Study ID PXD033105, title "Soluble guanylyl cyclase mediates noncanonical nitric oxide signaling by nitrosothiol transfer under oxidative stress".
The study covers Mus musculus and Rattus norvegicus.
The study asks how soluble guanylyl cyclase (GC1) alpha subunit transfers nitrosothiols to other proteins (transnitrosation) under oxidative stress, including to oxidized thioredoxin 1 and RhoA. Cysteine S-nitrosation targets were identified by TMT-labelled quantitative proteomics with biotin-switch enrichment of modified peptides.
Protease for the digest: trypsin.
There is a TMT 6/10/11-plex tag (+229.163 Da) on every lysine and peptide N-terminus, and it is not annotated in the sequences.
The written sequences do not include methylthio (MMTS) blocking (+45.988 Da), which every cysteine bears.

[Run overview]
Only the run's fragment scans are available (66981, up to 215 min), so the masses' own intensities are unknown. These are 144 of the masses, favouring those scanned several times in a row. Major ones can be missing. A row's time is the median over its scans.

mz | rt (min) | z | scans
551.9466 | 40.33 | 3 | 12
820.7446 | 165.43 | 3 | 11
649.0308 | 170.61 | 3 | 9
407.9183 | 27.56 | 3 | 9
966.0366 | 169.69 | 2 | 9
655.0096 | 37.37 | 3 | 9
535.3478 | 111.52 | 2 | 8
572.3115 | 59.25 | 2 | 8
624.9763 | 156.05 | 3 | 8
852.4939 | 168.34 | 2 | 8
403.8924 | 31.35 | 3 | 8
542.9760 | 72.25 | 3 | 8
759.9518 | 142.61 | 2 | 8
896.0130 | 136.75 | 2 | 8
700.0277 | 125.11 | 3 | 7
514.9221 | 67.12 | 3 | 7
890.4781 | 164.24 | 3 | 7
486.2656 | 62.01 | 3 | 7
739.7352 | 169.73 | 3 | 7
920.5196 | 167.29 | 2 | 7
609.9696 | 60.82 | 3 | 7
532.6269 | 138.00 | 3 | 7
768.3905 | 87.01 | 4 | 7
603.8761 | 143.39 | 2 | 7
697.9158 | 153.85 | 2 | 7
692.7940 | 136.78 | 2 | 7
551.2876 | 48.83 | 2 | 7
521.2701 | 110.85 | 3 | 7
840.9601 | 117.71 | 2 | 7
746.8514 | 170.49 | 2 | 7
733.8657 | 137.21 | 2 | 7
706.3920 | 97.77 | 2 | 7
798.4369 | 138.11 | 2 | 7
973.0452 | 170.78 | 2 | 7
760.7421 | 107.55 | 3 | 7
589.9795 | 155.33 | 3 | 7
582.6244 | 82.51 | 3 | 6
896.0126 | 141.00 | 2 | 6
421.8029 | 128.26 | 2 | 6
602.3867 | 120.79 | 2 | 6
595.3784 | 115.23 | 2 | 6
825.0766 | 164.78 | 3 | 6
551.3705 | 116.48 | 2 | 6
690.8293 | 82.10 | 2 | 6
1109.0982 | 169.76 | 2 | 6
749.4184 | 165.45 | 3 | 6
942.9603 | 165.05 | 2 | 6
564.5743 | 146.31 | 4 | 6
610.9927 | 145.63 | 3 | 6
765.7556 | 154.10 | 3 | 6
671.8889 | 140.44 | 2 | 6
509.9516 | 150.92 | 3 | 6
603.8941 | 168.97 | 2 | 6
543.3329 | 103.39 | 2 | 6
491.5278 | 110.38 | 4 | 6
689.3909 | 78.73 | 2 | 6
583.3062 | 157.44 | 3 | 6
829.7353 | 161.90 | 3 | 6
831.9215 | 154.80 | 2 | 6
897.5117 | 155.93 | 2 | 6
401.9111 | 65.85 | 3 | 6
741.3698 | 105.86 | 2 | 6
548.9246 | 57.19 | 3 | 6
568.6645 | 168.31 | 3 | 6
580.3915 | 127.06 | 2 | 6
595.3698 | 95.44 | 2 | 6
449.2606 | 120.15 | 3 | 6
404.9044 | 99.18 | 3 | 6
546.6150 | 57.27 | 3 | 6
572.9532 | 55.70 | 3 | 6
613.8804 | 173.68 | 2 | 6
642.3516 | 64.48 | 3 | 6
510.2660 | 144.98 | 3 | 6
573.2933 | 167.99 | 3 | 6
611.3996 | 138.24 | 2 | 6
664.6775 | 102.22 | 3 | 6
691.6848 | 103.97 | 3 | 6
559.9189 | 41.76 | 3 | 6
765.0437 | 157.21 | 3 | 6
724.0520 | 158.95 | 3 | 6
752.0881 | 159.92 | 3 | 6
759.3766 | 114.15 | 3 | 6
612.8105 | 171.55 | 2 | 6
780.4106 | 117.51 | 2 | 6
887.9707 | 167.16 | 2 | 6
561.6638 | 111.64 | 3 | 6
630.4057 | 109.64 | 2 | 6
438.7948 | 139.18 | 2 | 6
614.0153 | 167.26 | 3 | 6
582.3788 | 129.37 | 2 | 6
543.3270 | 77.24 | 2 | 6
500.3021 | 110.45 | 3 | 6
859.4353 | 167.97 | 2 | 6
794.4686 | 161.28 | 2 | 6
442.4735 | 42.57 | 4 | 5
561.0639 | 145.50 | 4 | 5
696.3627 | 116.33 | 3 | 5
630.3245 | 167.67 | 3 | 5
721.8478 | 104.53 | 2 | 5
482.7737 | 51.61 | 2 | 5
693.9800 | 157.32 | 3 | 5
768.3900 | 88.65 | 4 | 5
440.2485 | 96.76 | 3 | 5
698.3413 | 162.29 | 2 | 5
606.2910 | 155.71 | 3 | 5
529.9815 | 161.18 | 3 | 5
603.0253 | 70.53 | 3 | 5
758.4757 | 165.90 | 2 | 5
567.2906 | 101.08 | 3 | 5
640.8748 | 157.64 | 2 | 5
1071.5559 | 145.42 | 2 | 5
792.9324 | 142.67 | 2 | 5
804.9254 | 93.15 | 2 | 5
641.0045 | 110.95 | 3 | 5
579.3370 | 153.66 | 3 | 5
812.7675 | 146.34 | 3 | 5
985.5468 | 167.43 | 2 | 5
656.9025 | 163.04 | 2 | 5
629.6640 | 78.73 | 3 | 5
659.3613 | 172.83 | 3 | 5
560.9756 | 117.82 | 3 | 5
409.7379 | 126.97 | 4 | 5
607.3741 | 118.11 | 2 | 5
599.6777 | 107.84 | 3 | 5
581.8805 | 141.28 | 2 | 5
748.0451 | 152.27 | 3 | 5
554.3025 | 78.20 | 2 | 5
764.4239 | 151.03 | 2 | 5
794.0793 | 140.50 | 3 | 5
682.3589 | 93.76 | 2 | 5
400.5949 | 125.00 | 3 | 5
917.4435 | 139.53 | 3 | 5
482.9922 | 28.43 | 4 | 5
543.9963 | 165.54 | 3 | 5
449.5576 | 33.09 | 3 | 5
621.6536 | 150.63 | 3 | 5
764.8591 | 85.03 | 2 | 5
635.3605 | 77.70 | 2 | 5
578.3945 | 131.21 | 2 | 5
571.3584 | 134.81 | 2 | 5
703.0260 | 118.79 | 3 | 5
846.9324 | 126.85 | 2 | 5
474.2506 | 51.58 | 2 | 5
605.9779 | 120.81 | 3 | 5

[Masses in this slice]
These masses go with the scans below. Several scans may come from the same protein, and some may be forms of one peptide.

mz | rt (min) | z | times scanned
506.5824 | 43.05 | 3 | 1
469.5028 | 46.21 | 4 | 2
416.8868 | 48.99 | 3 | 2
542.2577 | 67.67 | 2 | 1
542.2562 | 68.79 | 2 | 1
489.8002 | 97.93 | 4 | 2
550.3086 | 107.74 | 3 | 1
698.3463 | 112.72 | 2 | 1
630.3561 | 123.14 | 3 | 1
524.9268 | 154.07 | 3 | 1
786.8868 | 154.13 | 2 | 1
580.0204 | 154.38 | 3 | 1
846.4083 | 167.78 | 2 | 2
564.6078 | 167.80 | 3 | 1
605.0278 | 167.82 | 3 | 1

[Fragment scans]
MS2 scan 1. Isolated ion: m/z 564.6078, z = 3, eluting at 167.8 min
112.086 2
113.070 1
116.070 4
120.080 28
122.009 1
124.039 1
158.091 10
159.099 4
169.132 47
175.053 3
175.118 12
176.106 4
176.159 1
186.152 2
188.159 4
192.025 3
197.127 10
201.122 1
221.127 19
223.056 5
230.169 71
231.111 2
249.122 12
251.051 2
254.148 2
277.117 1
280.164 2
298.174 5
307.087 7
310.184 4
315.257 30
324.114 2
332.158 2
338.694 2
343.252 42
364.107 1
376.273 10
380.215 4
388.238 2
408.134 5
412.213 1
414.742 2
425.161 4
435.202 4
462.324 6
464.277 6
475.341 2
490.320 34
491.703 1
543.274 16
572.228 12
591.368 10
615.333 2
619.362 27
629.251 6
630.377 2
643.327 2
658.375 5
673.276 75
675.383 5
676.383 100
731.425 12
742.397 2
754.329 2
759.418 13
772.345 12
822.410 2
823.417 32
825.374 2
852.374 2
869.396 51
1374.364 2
Best candidate: IFEGM[Oxidation]PVTFTCR, probability 99%
Assignments:
676.383,b4+
673.276,y5+
230.169,tag ion
869.396,y7+
169.132,internal PV-CO
343.252,b1+
490.320,b2+
823.417,b5+
315.257,a1+
120.080,imm F
619.362,b3+
221.127,internal TF-CO
543.274,parent-CH4SO+++
759.418,b5-CH4SO+
175.118,y1+
772.345,y6+
572.228,y4+
249.122,internal TF
591.368,a3+
197.127,internal PV
158.091,y1-NH3+
307.087,y2-NH3+
462.324,a2+
298.174,internal PVT
658.375,b4-H2O+
408.134,y3-NH3+
223.056,internal TC-CO
425.161,y3+
435.202,y7++
280.164,internal PVT-H2O
324.114,y2+
251.051,internal TC
112.086,imm R-NH3
231.111,internal TF-H2O
852.374,y7-NH3+
754.329,y6-H2O+
277.117,internal FE
201.122,internal VT

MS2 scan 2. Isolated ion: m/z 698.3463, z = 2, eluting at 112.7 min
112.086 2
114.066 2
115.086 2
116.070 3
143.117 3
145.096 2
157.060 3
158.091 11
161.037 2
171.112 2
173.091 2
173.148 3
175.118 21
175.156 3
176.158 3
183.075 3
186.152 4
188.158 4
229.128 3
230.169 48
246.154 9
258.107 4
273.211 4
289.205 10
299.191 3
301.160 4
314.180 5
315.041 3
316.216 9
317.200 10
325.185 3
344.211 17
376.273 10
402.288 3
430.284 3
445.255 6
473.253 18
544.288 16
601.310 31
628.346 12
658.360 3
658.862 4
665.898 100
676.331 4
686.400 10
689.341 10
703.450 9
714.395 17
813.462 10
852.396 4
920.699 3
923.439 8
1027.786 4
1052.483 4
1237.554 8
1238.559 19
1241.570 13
Best candidate: NEAGIVSCTAR, probability 99%
Assignments:
230.169,tag ion
601.310,b4+
175.118,y1+
473.253,b2+
714.395,b5+
344.211,b1+
544.288,b3+
158.091,y1-NH3+
686.400,a5+
689.341,parent-H2O++
813.462,b6+
316.216,a1+
246.154,y2+
923.439,y9+
445.255,a2+
258.107,internal EAG
852.396,y8+
1052.483,y10+
229.128,y2-NH3+
112.086,imm R-NH3

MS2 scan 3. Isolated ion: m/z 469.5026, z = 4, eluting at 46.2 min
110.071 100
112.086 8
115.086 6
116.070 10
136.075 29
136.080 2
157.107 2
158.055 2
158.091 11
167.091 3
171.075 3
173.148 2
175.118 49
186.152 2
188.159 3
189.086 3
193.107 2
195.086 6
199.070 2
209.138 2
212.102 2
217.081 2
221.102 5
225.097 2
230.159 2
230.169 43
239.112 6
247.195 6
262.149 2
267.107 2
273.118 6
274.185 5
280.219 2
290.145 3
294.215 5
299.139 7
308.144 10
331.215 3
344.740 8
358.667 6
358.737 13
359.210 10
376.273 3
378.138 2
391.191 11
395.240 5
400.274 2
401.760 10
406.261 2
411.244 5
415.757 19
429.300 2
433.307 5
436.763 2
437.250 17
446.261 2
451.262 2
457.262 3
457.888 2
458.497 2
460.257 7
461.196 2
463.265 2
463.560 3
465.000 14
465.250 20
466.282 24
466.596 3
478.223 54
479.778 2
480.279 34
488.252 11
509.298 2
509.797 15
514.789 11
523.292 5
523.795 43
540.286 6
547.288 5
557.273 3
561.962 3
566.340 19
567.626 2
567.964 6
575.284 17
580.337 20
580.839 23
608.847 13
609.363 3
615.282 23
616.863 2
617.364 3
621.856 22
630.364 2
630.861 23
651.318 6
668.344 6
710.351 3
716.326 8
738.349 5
Best candidate: KENESLTHSTDR, probability 99%
Assignments:
110.071,imm H
478.223,y4+
175.118,y1+
230.169,tag ion
523.795,b5++
480.279,b4++
630.861,b7++
615.282,y5+
580.839,b6++ 13C
621.856,b7-H2O++
580.337,b6++
465.250,parent-NH3++++
415.757,b3++
465.000,parent-H2O++++
358.737,b2++
391.191,y3+
514.789,b5-H2O++
158.091,y1-NH3+
308.144,y5++
716.326,y6+
112.086,imm R-NH3
299.139,y5-H2O++
239.112,internal TH
358.667,y6++
273.118,y2-NH3+
294.215,b1++
221.102,internal TH-H2O
290.145,y2+
171.075,internal ST-H2O
466.596,b8+++
189.086,internal ST
225.097,internal HS
567.626,b11+++
461.196,y4-NH3+
217.081,internal ES
157.107,y1-H2O+
199.070,internal ES-H2O
Further peaks fit a co-eluting peptide: EESYQEHVR, 3+, precursor 469.23. Ions: y2+ 274.185, y3+ 411.244, b2+ 488.252, y4+ 540.286, b3+ 575.284, y5+ 668.344, b4+ 738.349

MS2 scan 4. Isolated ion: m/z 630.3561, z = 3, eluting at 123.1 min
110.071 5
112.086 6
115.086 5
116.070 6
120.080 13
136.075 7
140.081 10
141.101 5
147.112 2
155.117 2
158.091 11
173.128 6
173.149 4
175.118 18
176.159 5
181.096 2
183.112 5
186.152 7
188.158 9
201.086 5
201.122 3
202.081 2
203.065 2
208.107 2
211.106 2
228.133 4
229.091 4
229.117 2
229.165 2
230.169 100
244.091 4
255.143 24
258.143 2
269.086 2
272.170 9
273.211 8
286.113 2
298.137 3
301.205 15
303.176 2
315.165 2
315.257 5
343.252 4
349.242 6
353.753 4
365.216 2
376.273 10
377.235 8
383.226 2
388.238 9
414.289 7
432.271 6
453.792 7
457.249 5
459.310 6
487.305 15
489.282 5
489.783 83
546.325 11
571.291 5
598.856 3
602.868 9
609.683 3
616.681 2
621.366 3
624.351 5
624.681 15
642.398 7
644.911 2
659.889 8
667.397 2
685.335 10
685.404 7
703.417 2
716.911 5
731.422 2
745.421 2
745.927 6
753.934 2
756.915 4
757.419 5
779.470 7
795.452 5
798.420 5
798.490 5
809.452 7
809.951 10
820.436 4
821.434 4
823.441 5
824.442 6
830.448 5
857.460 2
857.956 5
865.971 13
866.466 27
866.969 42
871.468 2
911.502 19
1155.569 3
Best candidate: FKEDLLNNGQPR, probability 99%
Assignments:
230.169,tag ion
489.783,b4++
255.143,y2-NH3+
911.502,y8+
175.118,y1+
624.681,parent-NH3+++
120.080,imm F
546.325,b5++
158.091,y1-NH3+
809.951,b10++ 13C
685.335,y6+
602.868,b6++
272.170,y2+
659.889,b7++
377.235,b1+
809.452,b10++
349.242,a1+
112.086,imm R-NH3
432.271,b3++
757.419,y11++ 13C
457.249,y4+
716.911,b8++
571.291,y5+
624.351,parent-H2O+++
798.420,y7+
756.915,y11++
1155.569,y10+
286.113,internal NNG
745.421,b9++

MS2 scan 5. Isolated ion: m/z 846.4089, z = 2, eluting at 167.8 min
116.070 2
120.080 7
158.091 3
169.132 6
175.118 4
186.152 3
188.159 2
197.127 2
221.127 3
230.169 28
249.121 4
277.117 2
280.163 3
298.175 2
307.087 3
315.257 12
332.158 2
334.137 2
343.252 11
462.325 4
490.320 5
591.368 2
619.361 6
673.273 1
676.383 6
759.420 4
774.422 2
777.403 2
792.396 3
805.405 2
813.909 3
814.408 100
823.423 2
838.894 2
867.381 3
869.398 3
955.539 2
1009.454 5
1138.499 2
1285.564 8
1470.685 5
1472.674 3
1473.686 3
The same neutral mass as scan 1, at another charge and at about the same time. Recurring here: that scan's b1+, b2+, b3+, b4+, b5+, y1+, y5+ and y7+.
Best candidate: IFEGM[Oxidation]PVTFTCR, probability 99%
Assignments:
814.408,parent-CH4SO++
230.169,tag ion
315.257,a1+
343.252,b1+
1285.564,y11-CH4SO+
120.080,imm F
619.361,b3+
676.383,b4+
490.320,b2+
1009.454,y9-CH4SO+
175.118,y1+
759.420,b5-CH4SO+
462.325,a2+
869.398,y7+
280.163,internal PVT-H2O
158.091,y1-NH3+
307.087,y2-NH3+
805.405,b5-H2O+
591.368,a3+
298.175,internal PVT
955.539,b7-CH4SO+
823.423,b5+
1138.499,y10-CH4SO+
334.137,internal FEG
673.273,y5+

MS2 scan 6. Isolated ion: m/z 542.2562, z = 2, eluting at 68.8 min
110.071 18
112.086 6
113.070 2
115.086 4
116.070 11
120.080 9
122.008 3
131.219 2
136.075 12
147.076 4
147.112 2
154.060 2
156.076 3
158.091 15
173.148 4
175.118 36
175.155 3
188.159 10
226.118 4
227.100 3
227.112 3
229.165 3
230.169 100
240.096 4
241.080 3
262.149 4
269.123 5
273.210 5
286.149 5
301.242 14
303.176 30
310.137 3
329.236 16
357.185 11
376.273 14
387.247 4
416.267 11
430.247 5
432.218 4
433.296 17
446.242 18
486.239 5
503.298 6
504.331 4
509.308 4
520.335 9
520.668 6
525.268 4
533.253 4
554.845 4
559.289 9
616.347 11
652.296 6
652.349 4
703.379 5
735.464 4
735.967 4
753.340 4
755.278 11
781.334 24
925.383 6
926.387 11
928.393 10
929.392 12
Best candidate: VSSCEQR, probability 99%
Assignments:
230.169,tag ion
175.118,y1+
303.176,y2+
781.334,b5+
329.236,b1+
158.091,y1-NH3+
301.242,a1+
755.278,y6+
416.267,b2+
112.086,imm R-NH3
503.298,b3+
652.296,b4+
286.149,y2-NH3+
432.218,y3+
753.340,a5+
533.253,parent-H2O++

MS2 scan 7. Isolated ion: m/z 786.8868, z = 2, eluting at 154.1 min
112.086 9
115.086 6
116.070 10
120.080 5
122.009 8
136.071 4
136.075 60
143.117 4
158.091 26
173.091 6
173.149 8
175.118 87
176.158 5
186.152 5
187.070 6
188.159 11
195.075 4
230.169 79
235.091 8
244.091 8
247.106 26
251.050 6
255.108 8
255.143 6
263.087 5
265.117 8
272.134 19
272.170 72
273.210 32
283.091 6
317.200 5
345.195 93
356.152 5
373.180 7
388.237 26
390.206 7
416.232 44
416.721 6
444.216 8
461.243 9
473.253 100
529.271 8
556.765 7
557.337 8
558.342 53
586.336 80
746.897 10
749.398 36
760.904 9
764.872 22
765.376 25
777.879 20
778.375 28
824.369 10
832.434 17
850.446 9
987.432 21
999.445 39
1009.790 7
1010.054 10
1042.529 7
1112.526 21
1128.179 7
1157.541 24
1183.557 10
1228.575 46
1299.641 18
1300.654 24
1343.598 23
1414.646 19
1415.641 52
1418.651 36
Best candidate: DAGIYTCIATNR, probability 99%
Assignments:
473.253,b3+
345.195,b1+
175.118,y1+
586.336,b4+
230.169,tag ion
136.075,imm Y
558.342,a4+
1228.575,y11+
416.232,b2+
999.445,b7+
749.398,b5+
778.375,parent-NH3++
158.091,y1-NH3+
247.106,internal YT-H2O
388.237,a2+
1157.541,y10+
987.432,y8+
1112.526,b8+
777.879,parent-H2O++
272.134,y2-NH3+
832.434,b6-H2O+
824.369,y7+
1183.557,b9+
112.086,imm R-NH3
461.243,y4+
850.446,b6+
235.091,internal CI-CO
444.216,y4-NH3+
265.117,internal YT
373.180,y3-NH3+
390.206,y3+
173.091,internal AT
251.050,internal TC
317.200,a1+
263.087,internal CI

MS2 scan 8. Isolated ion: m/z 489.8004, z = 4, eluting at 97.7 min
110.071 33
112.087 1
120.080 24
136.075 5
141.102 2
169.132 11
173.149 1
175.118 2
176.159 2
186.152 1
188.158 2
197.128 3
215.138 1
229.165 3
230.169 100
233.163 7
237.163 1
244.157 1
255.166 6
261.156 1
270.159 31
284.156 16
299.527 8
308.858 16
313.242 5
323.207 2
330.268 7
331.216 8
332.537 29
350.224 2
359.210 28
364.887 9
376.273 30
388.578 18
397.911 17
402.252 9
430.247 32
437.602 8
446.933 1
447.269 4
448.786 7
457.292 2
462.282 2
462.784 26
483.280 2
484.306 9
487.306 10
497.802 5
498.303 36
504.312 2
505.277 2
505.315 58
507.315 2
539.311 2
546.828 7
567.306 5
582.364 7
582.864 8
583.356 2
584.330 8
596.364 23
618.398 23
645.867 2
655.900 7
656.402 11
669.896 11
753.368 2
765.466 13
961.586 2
Best candidate: EAHKAPVFIEK, probability 99%
Assignments:
230.169,tag ion
505.315,y2+
498.303,b5++
110.071,imm H
430.247,b2+
376.273,y1+
332.537,b5+++
359.210,b1+
462.784,b4++
120.080,imm F
618.398,y3+
596.364,b7++
397.911,b7+++
284.156,b3++
308.858,b4+++
765.466,y4+
669.896,b8++
169.132,internal PV-CO
487.306,y2-H2O+
364.887,b6+++
402.252,a2+
331.216,a1+
233.163,internal FI-CO
546.828,b6++
567.306,b3+
197.128,internal PV
539.311,a3+
961.586,y6+
446.933,b8+++
244.157,y2-H2O++
261.156,internal FI

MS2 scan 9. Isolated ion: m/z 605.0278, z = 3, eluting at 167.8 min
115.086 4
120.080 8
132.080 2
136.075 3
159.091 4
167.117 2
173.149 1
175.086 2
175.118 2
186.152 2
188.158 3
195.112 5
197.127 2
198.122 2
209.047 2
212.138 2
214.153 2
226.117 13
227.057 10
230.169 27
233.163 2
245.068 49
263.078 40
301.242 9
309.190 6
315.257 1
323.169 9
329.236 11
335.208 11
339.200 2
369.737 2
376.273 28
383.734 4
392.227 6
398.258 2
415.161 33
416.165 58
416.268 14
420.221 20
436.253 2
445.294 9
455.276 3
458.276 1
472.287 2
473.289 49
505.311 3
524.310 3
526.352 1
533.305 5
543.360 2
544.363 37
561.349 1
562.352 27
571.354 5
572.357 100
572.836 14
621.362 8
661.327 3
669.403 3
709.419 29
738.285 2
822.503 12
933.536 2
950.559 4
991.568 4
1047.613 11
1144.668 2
Best candidate: VSGVPPPQIFWK, probability 99%
Assignments:
572.357,b4+
473.289,b3+
544.363,a4+
709.419,y3+
376.273,y1+
562.352,y2+
230.169,tag ion
420.221,internal PPPQ
416.268,b2+
572.836,y7++
226.117,internal PQ
822.503,y4+
1047.613,y6+
329.236,b1+
445.294,a3+
323.169,internal PPQ
301.242,a1+
621.362,y8++
120.080,imm F
195.112,internal PP
533.305,internal PPPQI
950.559,y5+
991.568,b8+
159.091,imm W
669.403,b5+
455.276,b3-H2O+
524.310,y6++
436.253,internal PPQI
198.122,internal PQ-CO
933.536,y5-NH3+
167.117,internal PP-CO
1144.668,y7+
339.200,internal PQI
197.127,internal VP
398.258,b2-H2O+

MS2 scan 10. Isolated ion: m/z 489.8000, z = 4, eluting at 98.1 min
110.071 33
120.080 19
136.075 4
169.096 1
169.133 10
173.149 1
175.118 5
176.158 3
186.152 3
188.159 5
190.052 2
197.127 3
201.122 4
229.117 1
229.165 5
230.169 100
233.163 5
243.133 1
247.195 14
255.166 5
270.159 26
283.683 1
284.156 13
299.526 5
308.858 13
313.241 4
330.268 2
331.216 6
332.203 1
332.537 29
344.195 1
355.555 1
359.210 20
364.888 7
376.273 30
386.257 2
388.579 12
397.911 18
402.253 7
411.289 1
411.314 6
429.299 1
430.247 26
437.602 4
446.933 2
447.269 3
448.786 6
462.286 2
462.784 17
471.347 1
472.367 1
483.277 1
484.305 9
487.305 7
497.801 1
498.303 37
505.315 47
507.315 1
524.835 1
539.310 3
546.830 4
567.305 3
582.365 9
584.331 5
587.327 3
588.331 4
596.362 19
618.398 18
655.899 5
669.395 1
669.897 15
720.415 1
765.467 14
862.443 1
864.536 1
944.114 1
The same precursor as scan 8 and at about the same time. Recurring here: scan 8's b7++, b7+++, b8++, b8+++, y1+, y2+, y3+ and y4+.
Best candidate: EAHKAPVFIEK, probability 99%
Assignments:
230.169,tag ion
505.315,y2+
498.303,b5++
110.071,imm H
376.273,y1+
332.537,b5+++
430.247,b2+
359.210,b1+
596.362,b7++
120.080,imm F
618.398,y3+
397.911,b7+++
462.784,b4++
669.897,b8++
765.467,y4+
284.156,b3++
308.858,b4+++
169.133,internal PV-CO
402.253,a2+
487.305,y2-H2O+
364.888,b6+++
331.216,a1+
546.830,b6++
197.127,internal PV
539.310,a3+
567.305,b3+
446.933,b8+++
864.536,y5+
169.096,internal AP
243.133,internal IE
429.299,internal KA
344.195,internal PVF

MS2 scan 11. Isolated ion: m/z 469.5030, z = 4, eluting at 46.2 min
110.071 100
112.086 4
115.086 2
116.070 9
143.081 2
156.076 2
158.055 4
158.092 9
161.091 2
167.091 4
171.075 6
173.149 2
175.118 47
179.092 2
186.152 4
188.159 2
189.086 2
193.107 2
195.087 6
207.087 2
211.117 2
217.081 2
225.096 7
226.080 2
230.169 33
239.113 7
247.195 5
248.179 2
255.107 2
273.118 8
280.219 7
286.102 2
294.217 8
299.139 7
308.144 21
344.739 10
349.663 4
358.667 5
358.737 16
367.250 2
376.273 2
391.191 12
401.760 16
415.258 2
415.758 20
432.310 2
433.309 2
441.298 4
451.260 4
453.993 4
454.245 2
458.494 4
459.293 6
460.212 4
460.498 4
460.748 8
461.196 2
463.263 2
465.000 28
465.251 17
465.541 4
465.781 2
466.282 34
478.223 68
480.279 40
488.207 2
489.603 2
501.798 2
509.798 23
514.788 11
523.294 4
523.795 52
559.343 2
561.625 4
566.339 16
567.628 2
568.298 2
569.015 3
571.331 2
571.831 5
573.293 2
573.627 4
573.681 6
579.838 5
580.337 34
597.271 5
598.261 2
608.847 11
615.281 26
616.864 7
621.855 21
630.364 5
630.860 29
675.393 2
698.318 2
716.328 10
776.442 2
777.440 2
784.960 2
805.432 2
The same precursor as scan 3 and at about the same time. Shared peaks include that scan's b11+++, y1+, y3+, y4+, y5+, y5++, y6+ and y6++.
Best candidate: KENESLTHSTDR, probability 99%
Assignments:
110.071,imm H
478.223,y4+
523.795,b5++
175.118,y1+
480.279,b4++
580.337,b6++
230.169,tag ion
630.860,b7++
465.000,parent-H2O++++
615.281,y5+
621.855,b7-H2O++
308.144,y5++
415.758,b3++
465.251,parent-NH3++++
358.737,b2++
391.191,y3+
514.788,b5-H2O++
716.328,y6+
158.092,y1-NH3+
294.217,b1++
273.118,y2-NH3+
239.113,internal TH
299.139,y5-H2O++
225.096,internal HS
171.075,internal ST-H2O
358.667,y6++
597.271,y5-H2O+
349.663,y6-H2O++
460.212,y4-H2O+
112.086,imm R-NH3
217.081,internal ES
567.628,b11+++
571.331,b6-H2O++
207.087,internal HS-H2O
189.086,internal ST
461.196,y4-NH3+
598.261,y5-NH3+
161.091,internal ST-CO
698.318,y6-H2O+
211.117,internal TH-CO

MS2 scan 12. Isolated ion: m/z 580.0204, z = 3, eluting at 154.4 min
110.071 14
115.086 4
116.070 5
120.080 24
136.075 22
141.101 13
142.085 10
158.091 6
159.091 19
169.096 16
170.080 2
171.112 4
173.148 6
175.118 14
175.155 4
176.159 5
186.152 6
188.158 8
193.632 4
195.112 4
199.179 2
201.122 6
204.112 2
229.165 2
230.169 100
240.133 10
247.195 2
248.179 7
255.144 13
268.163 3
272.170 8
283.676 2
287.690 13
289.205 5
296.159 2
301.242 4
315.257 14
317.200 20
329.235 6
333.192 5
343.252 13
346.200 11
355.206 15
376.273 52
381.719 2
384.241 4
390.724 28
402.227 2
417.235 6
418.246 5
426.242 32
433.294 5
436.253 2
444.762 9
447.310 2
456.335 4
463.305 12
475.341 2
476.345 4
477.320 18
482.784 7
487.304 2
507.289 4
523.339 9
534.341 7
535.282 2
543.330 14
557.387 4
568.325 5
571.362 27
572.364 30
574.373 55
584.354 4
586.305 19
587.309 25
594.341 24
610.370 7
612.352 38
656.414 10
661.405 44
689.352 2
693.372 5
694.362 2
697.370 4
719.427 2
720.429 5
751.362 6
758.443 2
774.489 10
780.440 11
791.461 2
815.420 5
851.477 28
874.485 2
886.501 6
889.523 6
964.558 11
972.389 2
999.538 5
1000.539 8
Best candidate: SPPTPAALLSPTK, probability 99%
Assignments:
230.169,tag ion
574.373,y3+
376.273,y1+
661.405,y4+
612.352,b4+
851.477,b7+
594.341,b4-H2O+
317.200,b1+
477.320,y2+
287.690,y3++
964.558,b8+
780.440,b6+
240.133,internal PAA
774.489,y5+
289.205,a1+
584.354,a4+
296.159,internal PPT
535.282,internal PPTPAA

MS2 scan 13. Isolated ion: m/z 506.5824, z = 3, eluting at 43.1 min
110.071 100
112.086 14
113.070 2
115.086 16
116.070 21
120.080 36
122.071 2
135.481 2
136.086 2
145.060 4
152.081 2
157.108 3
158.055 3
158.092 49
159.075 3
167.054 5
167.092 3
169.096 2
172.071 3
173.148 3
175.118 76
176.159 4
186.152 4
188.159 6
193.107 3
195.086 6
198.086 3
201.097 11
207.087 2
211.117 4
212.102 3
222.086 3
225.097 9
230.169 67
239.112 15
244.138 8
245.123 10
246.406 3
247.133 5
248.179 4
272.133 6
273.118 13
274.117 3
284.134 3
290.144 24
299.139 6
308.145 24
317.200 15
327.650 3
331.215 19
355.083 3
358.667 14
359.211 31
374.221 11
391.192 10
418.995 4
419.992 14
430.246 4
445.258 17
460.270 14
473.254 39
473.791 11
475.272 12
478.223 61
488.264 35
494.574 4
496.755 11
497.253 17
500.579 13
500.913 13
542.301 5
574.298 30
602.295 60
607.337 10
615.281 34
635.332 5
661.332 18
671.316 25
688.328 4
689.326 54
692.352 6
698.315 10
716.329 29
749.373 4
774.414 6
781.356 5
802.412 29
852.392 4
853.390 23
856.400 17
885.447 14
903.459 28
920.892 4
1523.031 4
Relative to scan 3, this peptide measures about 357.26 Da lighter. Shared peaks include that scan's y1+, y2+, y3+, y4+, y5+, y5++, y6+ and y6++.
Best candidate: ENESLTHSTDR, probability 99%
Assignments:
110.071,imm H
175.118,y1+
230.169,tag ion
478.223,y4+
602.295,b3+
689.326,b4+
158.092,y1-NH3+
473.254,b2+
615.281,y5+
359.211,b1+
574.298,a3+
716.329,y6+
802.412,b5+
903.459,b6+
671.316,b4-H2O+
290.144,y2+
308.145,y5++
331.215,a1+
661.332,a4+
445.258,a2+
239.112,internal TH
885.447,b6-H2O+
112.086,imm R-NH3
358.667,y6++
273.118,y2-NH3+
500.913,parent-H2O+++ 13C
500.579,parent-H2O+++
391.192,y3+
698.315,y6-H2O+
225.097,internal HS
272.133,y2-H2O+
299.139,y5-H2O++
774.414,a5+
211.117,internal TH-CO
157.108,y1-H2O+
207.087,internal HS-H2O

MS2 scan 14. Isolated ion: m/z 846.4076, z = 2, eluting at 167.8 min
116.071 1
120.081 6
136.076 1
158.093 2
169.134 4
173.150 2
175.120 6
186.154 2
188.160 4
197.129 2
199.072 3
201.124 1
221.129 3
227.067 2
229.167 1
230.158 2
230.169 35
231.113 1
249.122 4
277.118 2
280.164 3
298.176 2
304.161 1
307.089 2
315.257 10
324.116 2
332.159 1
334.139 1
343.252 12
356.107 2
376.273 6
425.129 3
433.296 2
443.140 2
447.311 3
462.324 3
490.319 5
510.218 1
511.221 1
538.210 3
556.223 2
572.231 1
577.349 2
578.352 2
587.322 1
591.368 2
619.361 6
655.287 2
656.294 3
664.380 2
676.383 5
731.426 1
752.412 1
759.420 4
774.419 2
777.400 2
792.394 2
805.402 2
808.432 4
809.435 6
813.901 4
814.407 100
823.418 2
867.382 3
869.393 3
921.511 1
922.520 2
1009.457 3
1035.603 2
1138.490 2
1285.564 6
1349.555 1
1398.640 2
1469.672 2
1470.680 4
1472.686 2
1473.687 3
Same neutral mass as scan 1, in a different charge state and at about the same time. The peaks in common include that scan's b2+, b3+, b4+, b5+, y1+, y2+, y4+ and y7+.
Best candidate: IFEGM[Oxidation]PVTFTCR, probability 99%
Assignments:
814.407,parent-CH4SO++
230.169,tag ion
343.252,b1+
315.257,a1+
1285.564,y11-CH4SO+
120.081,imm F
175.120,y1+
619.361,b3+
490.319,b2+
676.383,b4+
759.420,b5-CH4SO+
869.393,y7+
462.324,a2+
1009.457,y9-CH4SO+
280.164,internal PVT-H2O
158.093,y1-NH3+
591.368,a3+
805.402,b5-H2O+
307.089,y2-NH3+
1138.490,y10-CH4SO+
823.418,b5+
298.176,internal PVT
324.116,y2+
1349.555,y11+
572.231,y4+
334.139,internal FEG

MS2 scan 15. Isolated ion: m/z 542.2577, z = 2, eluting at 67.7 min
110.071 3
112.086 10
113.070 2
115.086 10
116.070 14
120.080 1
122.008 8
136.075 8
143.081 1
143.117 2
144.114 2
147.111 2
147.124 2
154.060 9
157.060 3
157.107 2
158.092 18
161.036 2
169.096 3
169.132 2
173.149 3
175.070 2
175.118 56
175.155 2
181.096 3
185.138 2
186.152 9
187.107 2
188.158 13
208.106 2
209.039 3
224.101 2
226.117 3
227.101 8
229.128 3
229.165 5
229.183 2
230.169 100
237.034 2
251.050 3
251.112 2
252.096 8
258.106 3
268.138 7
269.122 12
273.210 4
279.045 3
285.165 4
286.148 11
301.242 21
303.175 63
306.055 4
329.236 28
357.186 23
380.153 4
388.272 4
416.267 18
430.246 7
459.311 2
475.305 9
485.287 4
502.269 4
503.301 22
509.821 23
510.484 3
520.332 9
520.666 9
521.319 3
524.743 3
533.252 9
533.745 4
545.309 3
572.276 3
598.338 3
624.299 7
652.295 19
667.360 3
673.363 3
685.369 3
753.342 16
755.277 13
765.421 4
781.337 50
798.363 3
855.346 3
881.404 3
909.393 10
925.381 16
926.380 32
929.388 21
The same precursor as scan 6. The peaks in common include that scan's b1+, b2+, b3+, b4+, b5+, y1+, y2+ and y6+.
Best candidate: VSSCEQR, probability 95%
Assignments:
230.169,tag ion
303.175,y2+
175.118,y1+
781.337,b5+
329.236,b1+
503.301,b3+
301.242,a1+
652.295,b4+
158.092,y1-NH3+
416.267,b2+
753.342,a5+
755.277,y6+
286.148,y2-NH3+
909.393,b6+
112.086,imm R-NH3
533.252,parent-H2O++
475.305,a3+
624.299,a4+
533.745,parent-NH3++
485.287,b3-H2O+
388.272,a2+
285.165,y2-H2O+
157.060,internal SS-H2O
279.045,internal CE
209.039,internal SC-CO
251.050,internal CE-CO
881.404,a6+
258.106,internal EQ
175.070,internal SS
157.107,y1-H2O+
237.034,internal SC

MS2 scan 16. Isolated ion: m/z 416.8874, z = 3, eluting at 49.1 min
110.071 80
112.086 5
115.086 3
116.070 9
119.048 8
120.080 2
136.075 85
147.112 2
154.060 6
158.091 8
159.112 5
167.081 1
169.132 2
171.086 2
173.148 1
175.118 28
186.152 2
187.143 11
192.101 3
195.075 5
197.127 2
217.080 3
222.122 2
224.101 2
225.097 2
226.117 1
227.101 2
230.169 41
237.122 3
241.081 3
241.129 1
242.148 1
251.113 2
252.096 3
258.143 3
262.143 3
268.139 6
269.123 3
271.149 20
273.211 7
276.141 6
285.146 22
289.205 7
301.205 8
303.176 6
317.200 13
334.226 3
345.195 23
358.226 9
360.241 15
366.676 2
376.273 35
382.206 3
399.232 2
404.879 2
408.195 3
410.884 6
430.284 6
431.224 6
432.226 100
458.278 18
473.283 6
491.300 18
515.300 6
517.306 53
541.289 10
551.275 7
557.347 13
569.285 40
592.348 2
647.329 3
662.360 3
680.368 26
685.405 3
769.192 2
Best candidate: SDHYTIQR, probability 99%
Assignments:
432.226,b2+
136.075,imm Y
110.071,imm H
517.306,y4+
230.169,tag ion
569.285,b3+
175.118,y1+
680.368,y5+
285.146,b3++
317.200,b1+
541.289,a3+
158.091,y1-NH3+
289.205,a1+
551.275,b3-H2O+
303.176,y2+
276.141,b3-H2O++
410.884,parent-H2O+++
112.086,imm R-NH3
408.195,b5-H2O++
662.360,y5-H2O+
366.676,b4++
399.232,y3-NH3+
242.148,internal IQ

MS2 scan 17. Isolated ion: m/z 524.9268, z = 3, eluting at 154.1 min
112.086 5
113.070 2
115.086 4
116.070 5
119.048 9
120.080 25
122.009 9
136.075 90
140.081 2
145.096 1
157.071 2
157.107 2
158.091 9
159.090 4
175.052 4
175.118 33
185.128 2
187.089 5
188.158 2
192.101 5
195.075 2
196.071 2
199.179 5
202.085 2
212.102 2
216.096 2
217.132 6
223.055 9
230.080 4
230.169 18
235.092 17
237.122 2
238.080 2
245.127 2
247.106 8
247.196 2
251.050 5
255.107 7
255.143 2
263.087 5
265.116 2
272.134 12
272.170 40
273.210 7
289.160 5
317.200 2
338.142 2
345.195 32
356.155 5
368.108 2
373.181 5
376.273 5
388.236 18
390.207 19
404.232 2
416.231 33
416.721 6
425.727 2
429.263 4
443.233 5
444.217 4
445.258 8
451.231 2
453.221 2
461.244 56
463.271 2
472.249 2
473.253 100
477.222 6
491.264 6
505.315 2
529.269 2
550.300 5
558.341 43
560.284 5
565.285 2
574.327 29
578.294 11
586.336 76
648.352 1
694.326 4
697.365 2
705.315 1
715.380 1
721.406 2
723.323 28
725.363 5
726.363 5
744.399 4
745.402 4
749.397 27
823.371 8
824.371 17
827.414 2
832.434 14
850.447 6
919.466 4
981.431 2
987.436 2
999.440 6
Same neutral mass as scan 7, in a different charge state and at about the same time. Shared peaks include scan 7's b5+, b6+, b7+, y1+, y3+, y4+, y7+ and y8+.
Best candidate: DAGIYTCIATNR, probability 99%
Assignments:
473.253,b3+
136.075,imm Y
586.336,b4+
461.244,y4+
558.341,a4+
416.231,b2+
175.118,y1+
345.195,b1+
574.327,y5+
723.323,y6+
749.397,b5+
390.207,y3+
230.169,tag ion
388.236,a2+
235.092,internal CI-CO
824.371,y7+
832.434,b6-H2O+
272.134,y2-NH3+
158.091,y1-NH3+
223.055,internal TC-CO
247.106,internal YT-H2O
445.258,a3+
999.440,b7+
850.447,b6+
251.050,internal TC
373.181,y3-NH3+
289.160,y2+
112.086,imm R-NH3
443.233,y4-H2O+
263.087,internal CI
444.217,y4-NH3+
317.200,a1+
237.122,internal YT-CO
216.096,internal TN
987.436,y8+
185.128,internal IA
721.406,a5+
981.431,b7-H2O+
265.116,internal YT
157.107,y1-H2O+
705.315,y6-H2O+

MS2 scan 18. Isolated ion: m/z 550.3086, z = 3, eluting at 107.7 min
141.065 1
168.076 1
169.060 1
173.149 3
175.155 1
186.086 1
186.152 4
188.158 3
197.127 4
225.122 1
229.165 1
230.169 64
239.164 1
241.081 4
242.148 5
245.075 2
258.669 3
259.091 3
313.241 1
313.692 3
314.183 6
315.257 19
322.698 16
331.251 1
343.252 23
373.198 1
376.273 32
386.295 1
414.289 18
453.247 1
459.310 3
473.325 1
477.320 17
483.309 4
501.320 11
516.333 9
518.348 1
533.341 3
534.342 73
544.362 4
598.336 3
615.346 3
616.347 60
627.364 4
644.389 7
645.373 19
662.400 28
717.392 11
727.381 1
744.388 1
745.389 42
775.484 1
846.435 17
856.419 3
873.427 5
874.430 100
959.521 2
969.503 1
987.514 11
Best candidate: IASDEEIQGTK, probability 99%
Assignments:
874.430,b6+
534.342,y3+
230.169,tag ion
616.347,b4+
745.389,b5+
376.273,y1+
662.400,y4+
343.252,b1+
645.373,y4-NH3+
315.257,a1+
414.289,b2+
846.435,a6+
477.320,y2+
322.698,y4-H2O++
501.320,b3+
987.514,b7+
717.392,a5+
516.333,y3-H2O+
644.389,y4-H2O+
242.148,internal IQ
483.309,b3-H2O+
241.081,internal EE-H2O
259.091,internal EE
459.310,y2-H2O+
856.419,b6-H2O+
598.336,b4-H2O+
258.669,y3-H2O++
959.521,a7+
245.075,internal DE
727.381,b5-H2O+
775.484,y5+
969.503,b7-H2O+
186.086,internal QG
473.325,a3+
239.164,y2++
386.295,a2+

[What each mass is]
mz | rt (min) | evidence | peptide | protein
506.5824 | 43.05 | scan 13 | ENESLTHSTDR | Palld
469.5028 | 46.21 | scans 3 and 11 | KENESLTHSTDR | Palld
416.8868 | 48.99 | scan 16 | SDHYTIQR | Palld
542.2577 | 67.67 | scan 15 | VSSCEQR | Palld
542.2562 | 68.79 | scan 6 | VSSCEQR | Palld
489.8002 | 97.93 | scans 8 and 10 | EAHKAPVFIEK | Palld
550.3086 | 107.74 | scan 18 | IASDEEIQGTK | Palld
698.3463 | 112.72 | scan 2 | NEAGIVSCTAR | Palld (or a close relative)
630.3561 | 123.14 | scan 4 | FKEDLLNNGQPR | Palld
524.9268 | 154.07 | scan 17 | DAGIYTCIATNR | Palld
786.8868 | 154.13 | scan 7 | DAGIYTCIATNR | Palld
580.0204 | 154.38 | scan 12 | SPPTPAALLSPTK | Palld
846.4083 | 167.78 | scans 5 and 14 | IFEGM[Oxidation]PVTFTCR | Palld
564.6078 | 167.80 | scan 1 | IFEGM[Oxidation]PVTFTCR | Palld
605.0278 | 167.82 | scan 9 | VSGVPPPQIFWK | Palld

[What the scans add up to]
- Scans 1, 2, 3, 4, 5, 6, 7, 8, 9, 10, 11, 12, 13, 14, 15, 16, 17 and 18: 12 peptides of Palladin (Palld, P0C5E3, Rattus norvegicus). These scans cover residues 133-145, 168-178, 191-202, 238-244, 289-300, 322-329, 479-490, 506-516, 534-557 and 589-599 of its 603 residues. 1 of the peptides could also come from a close relative.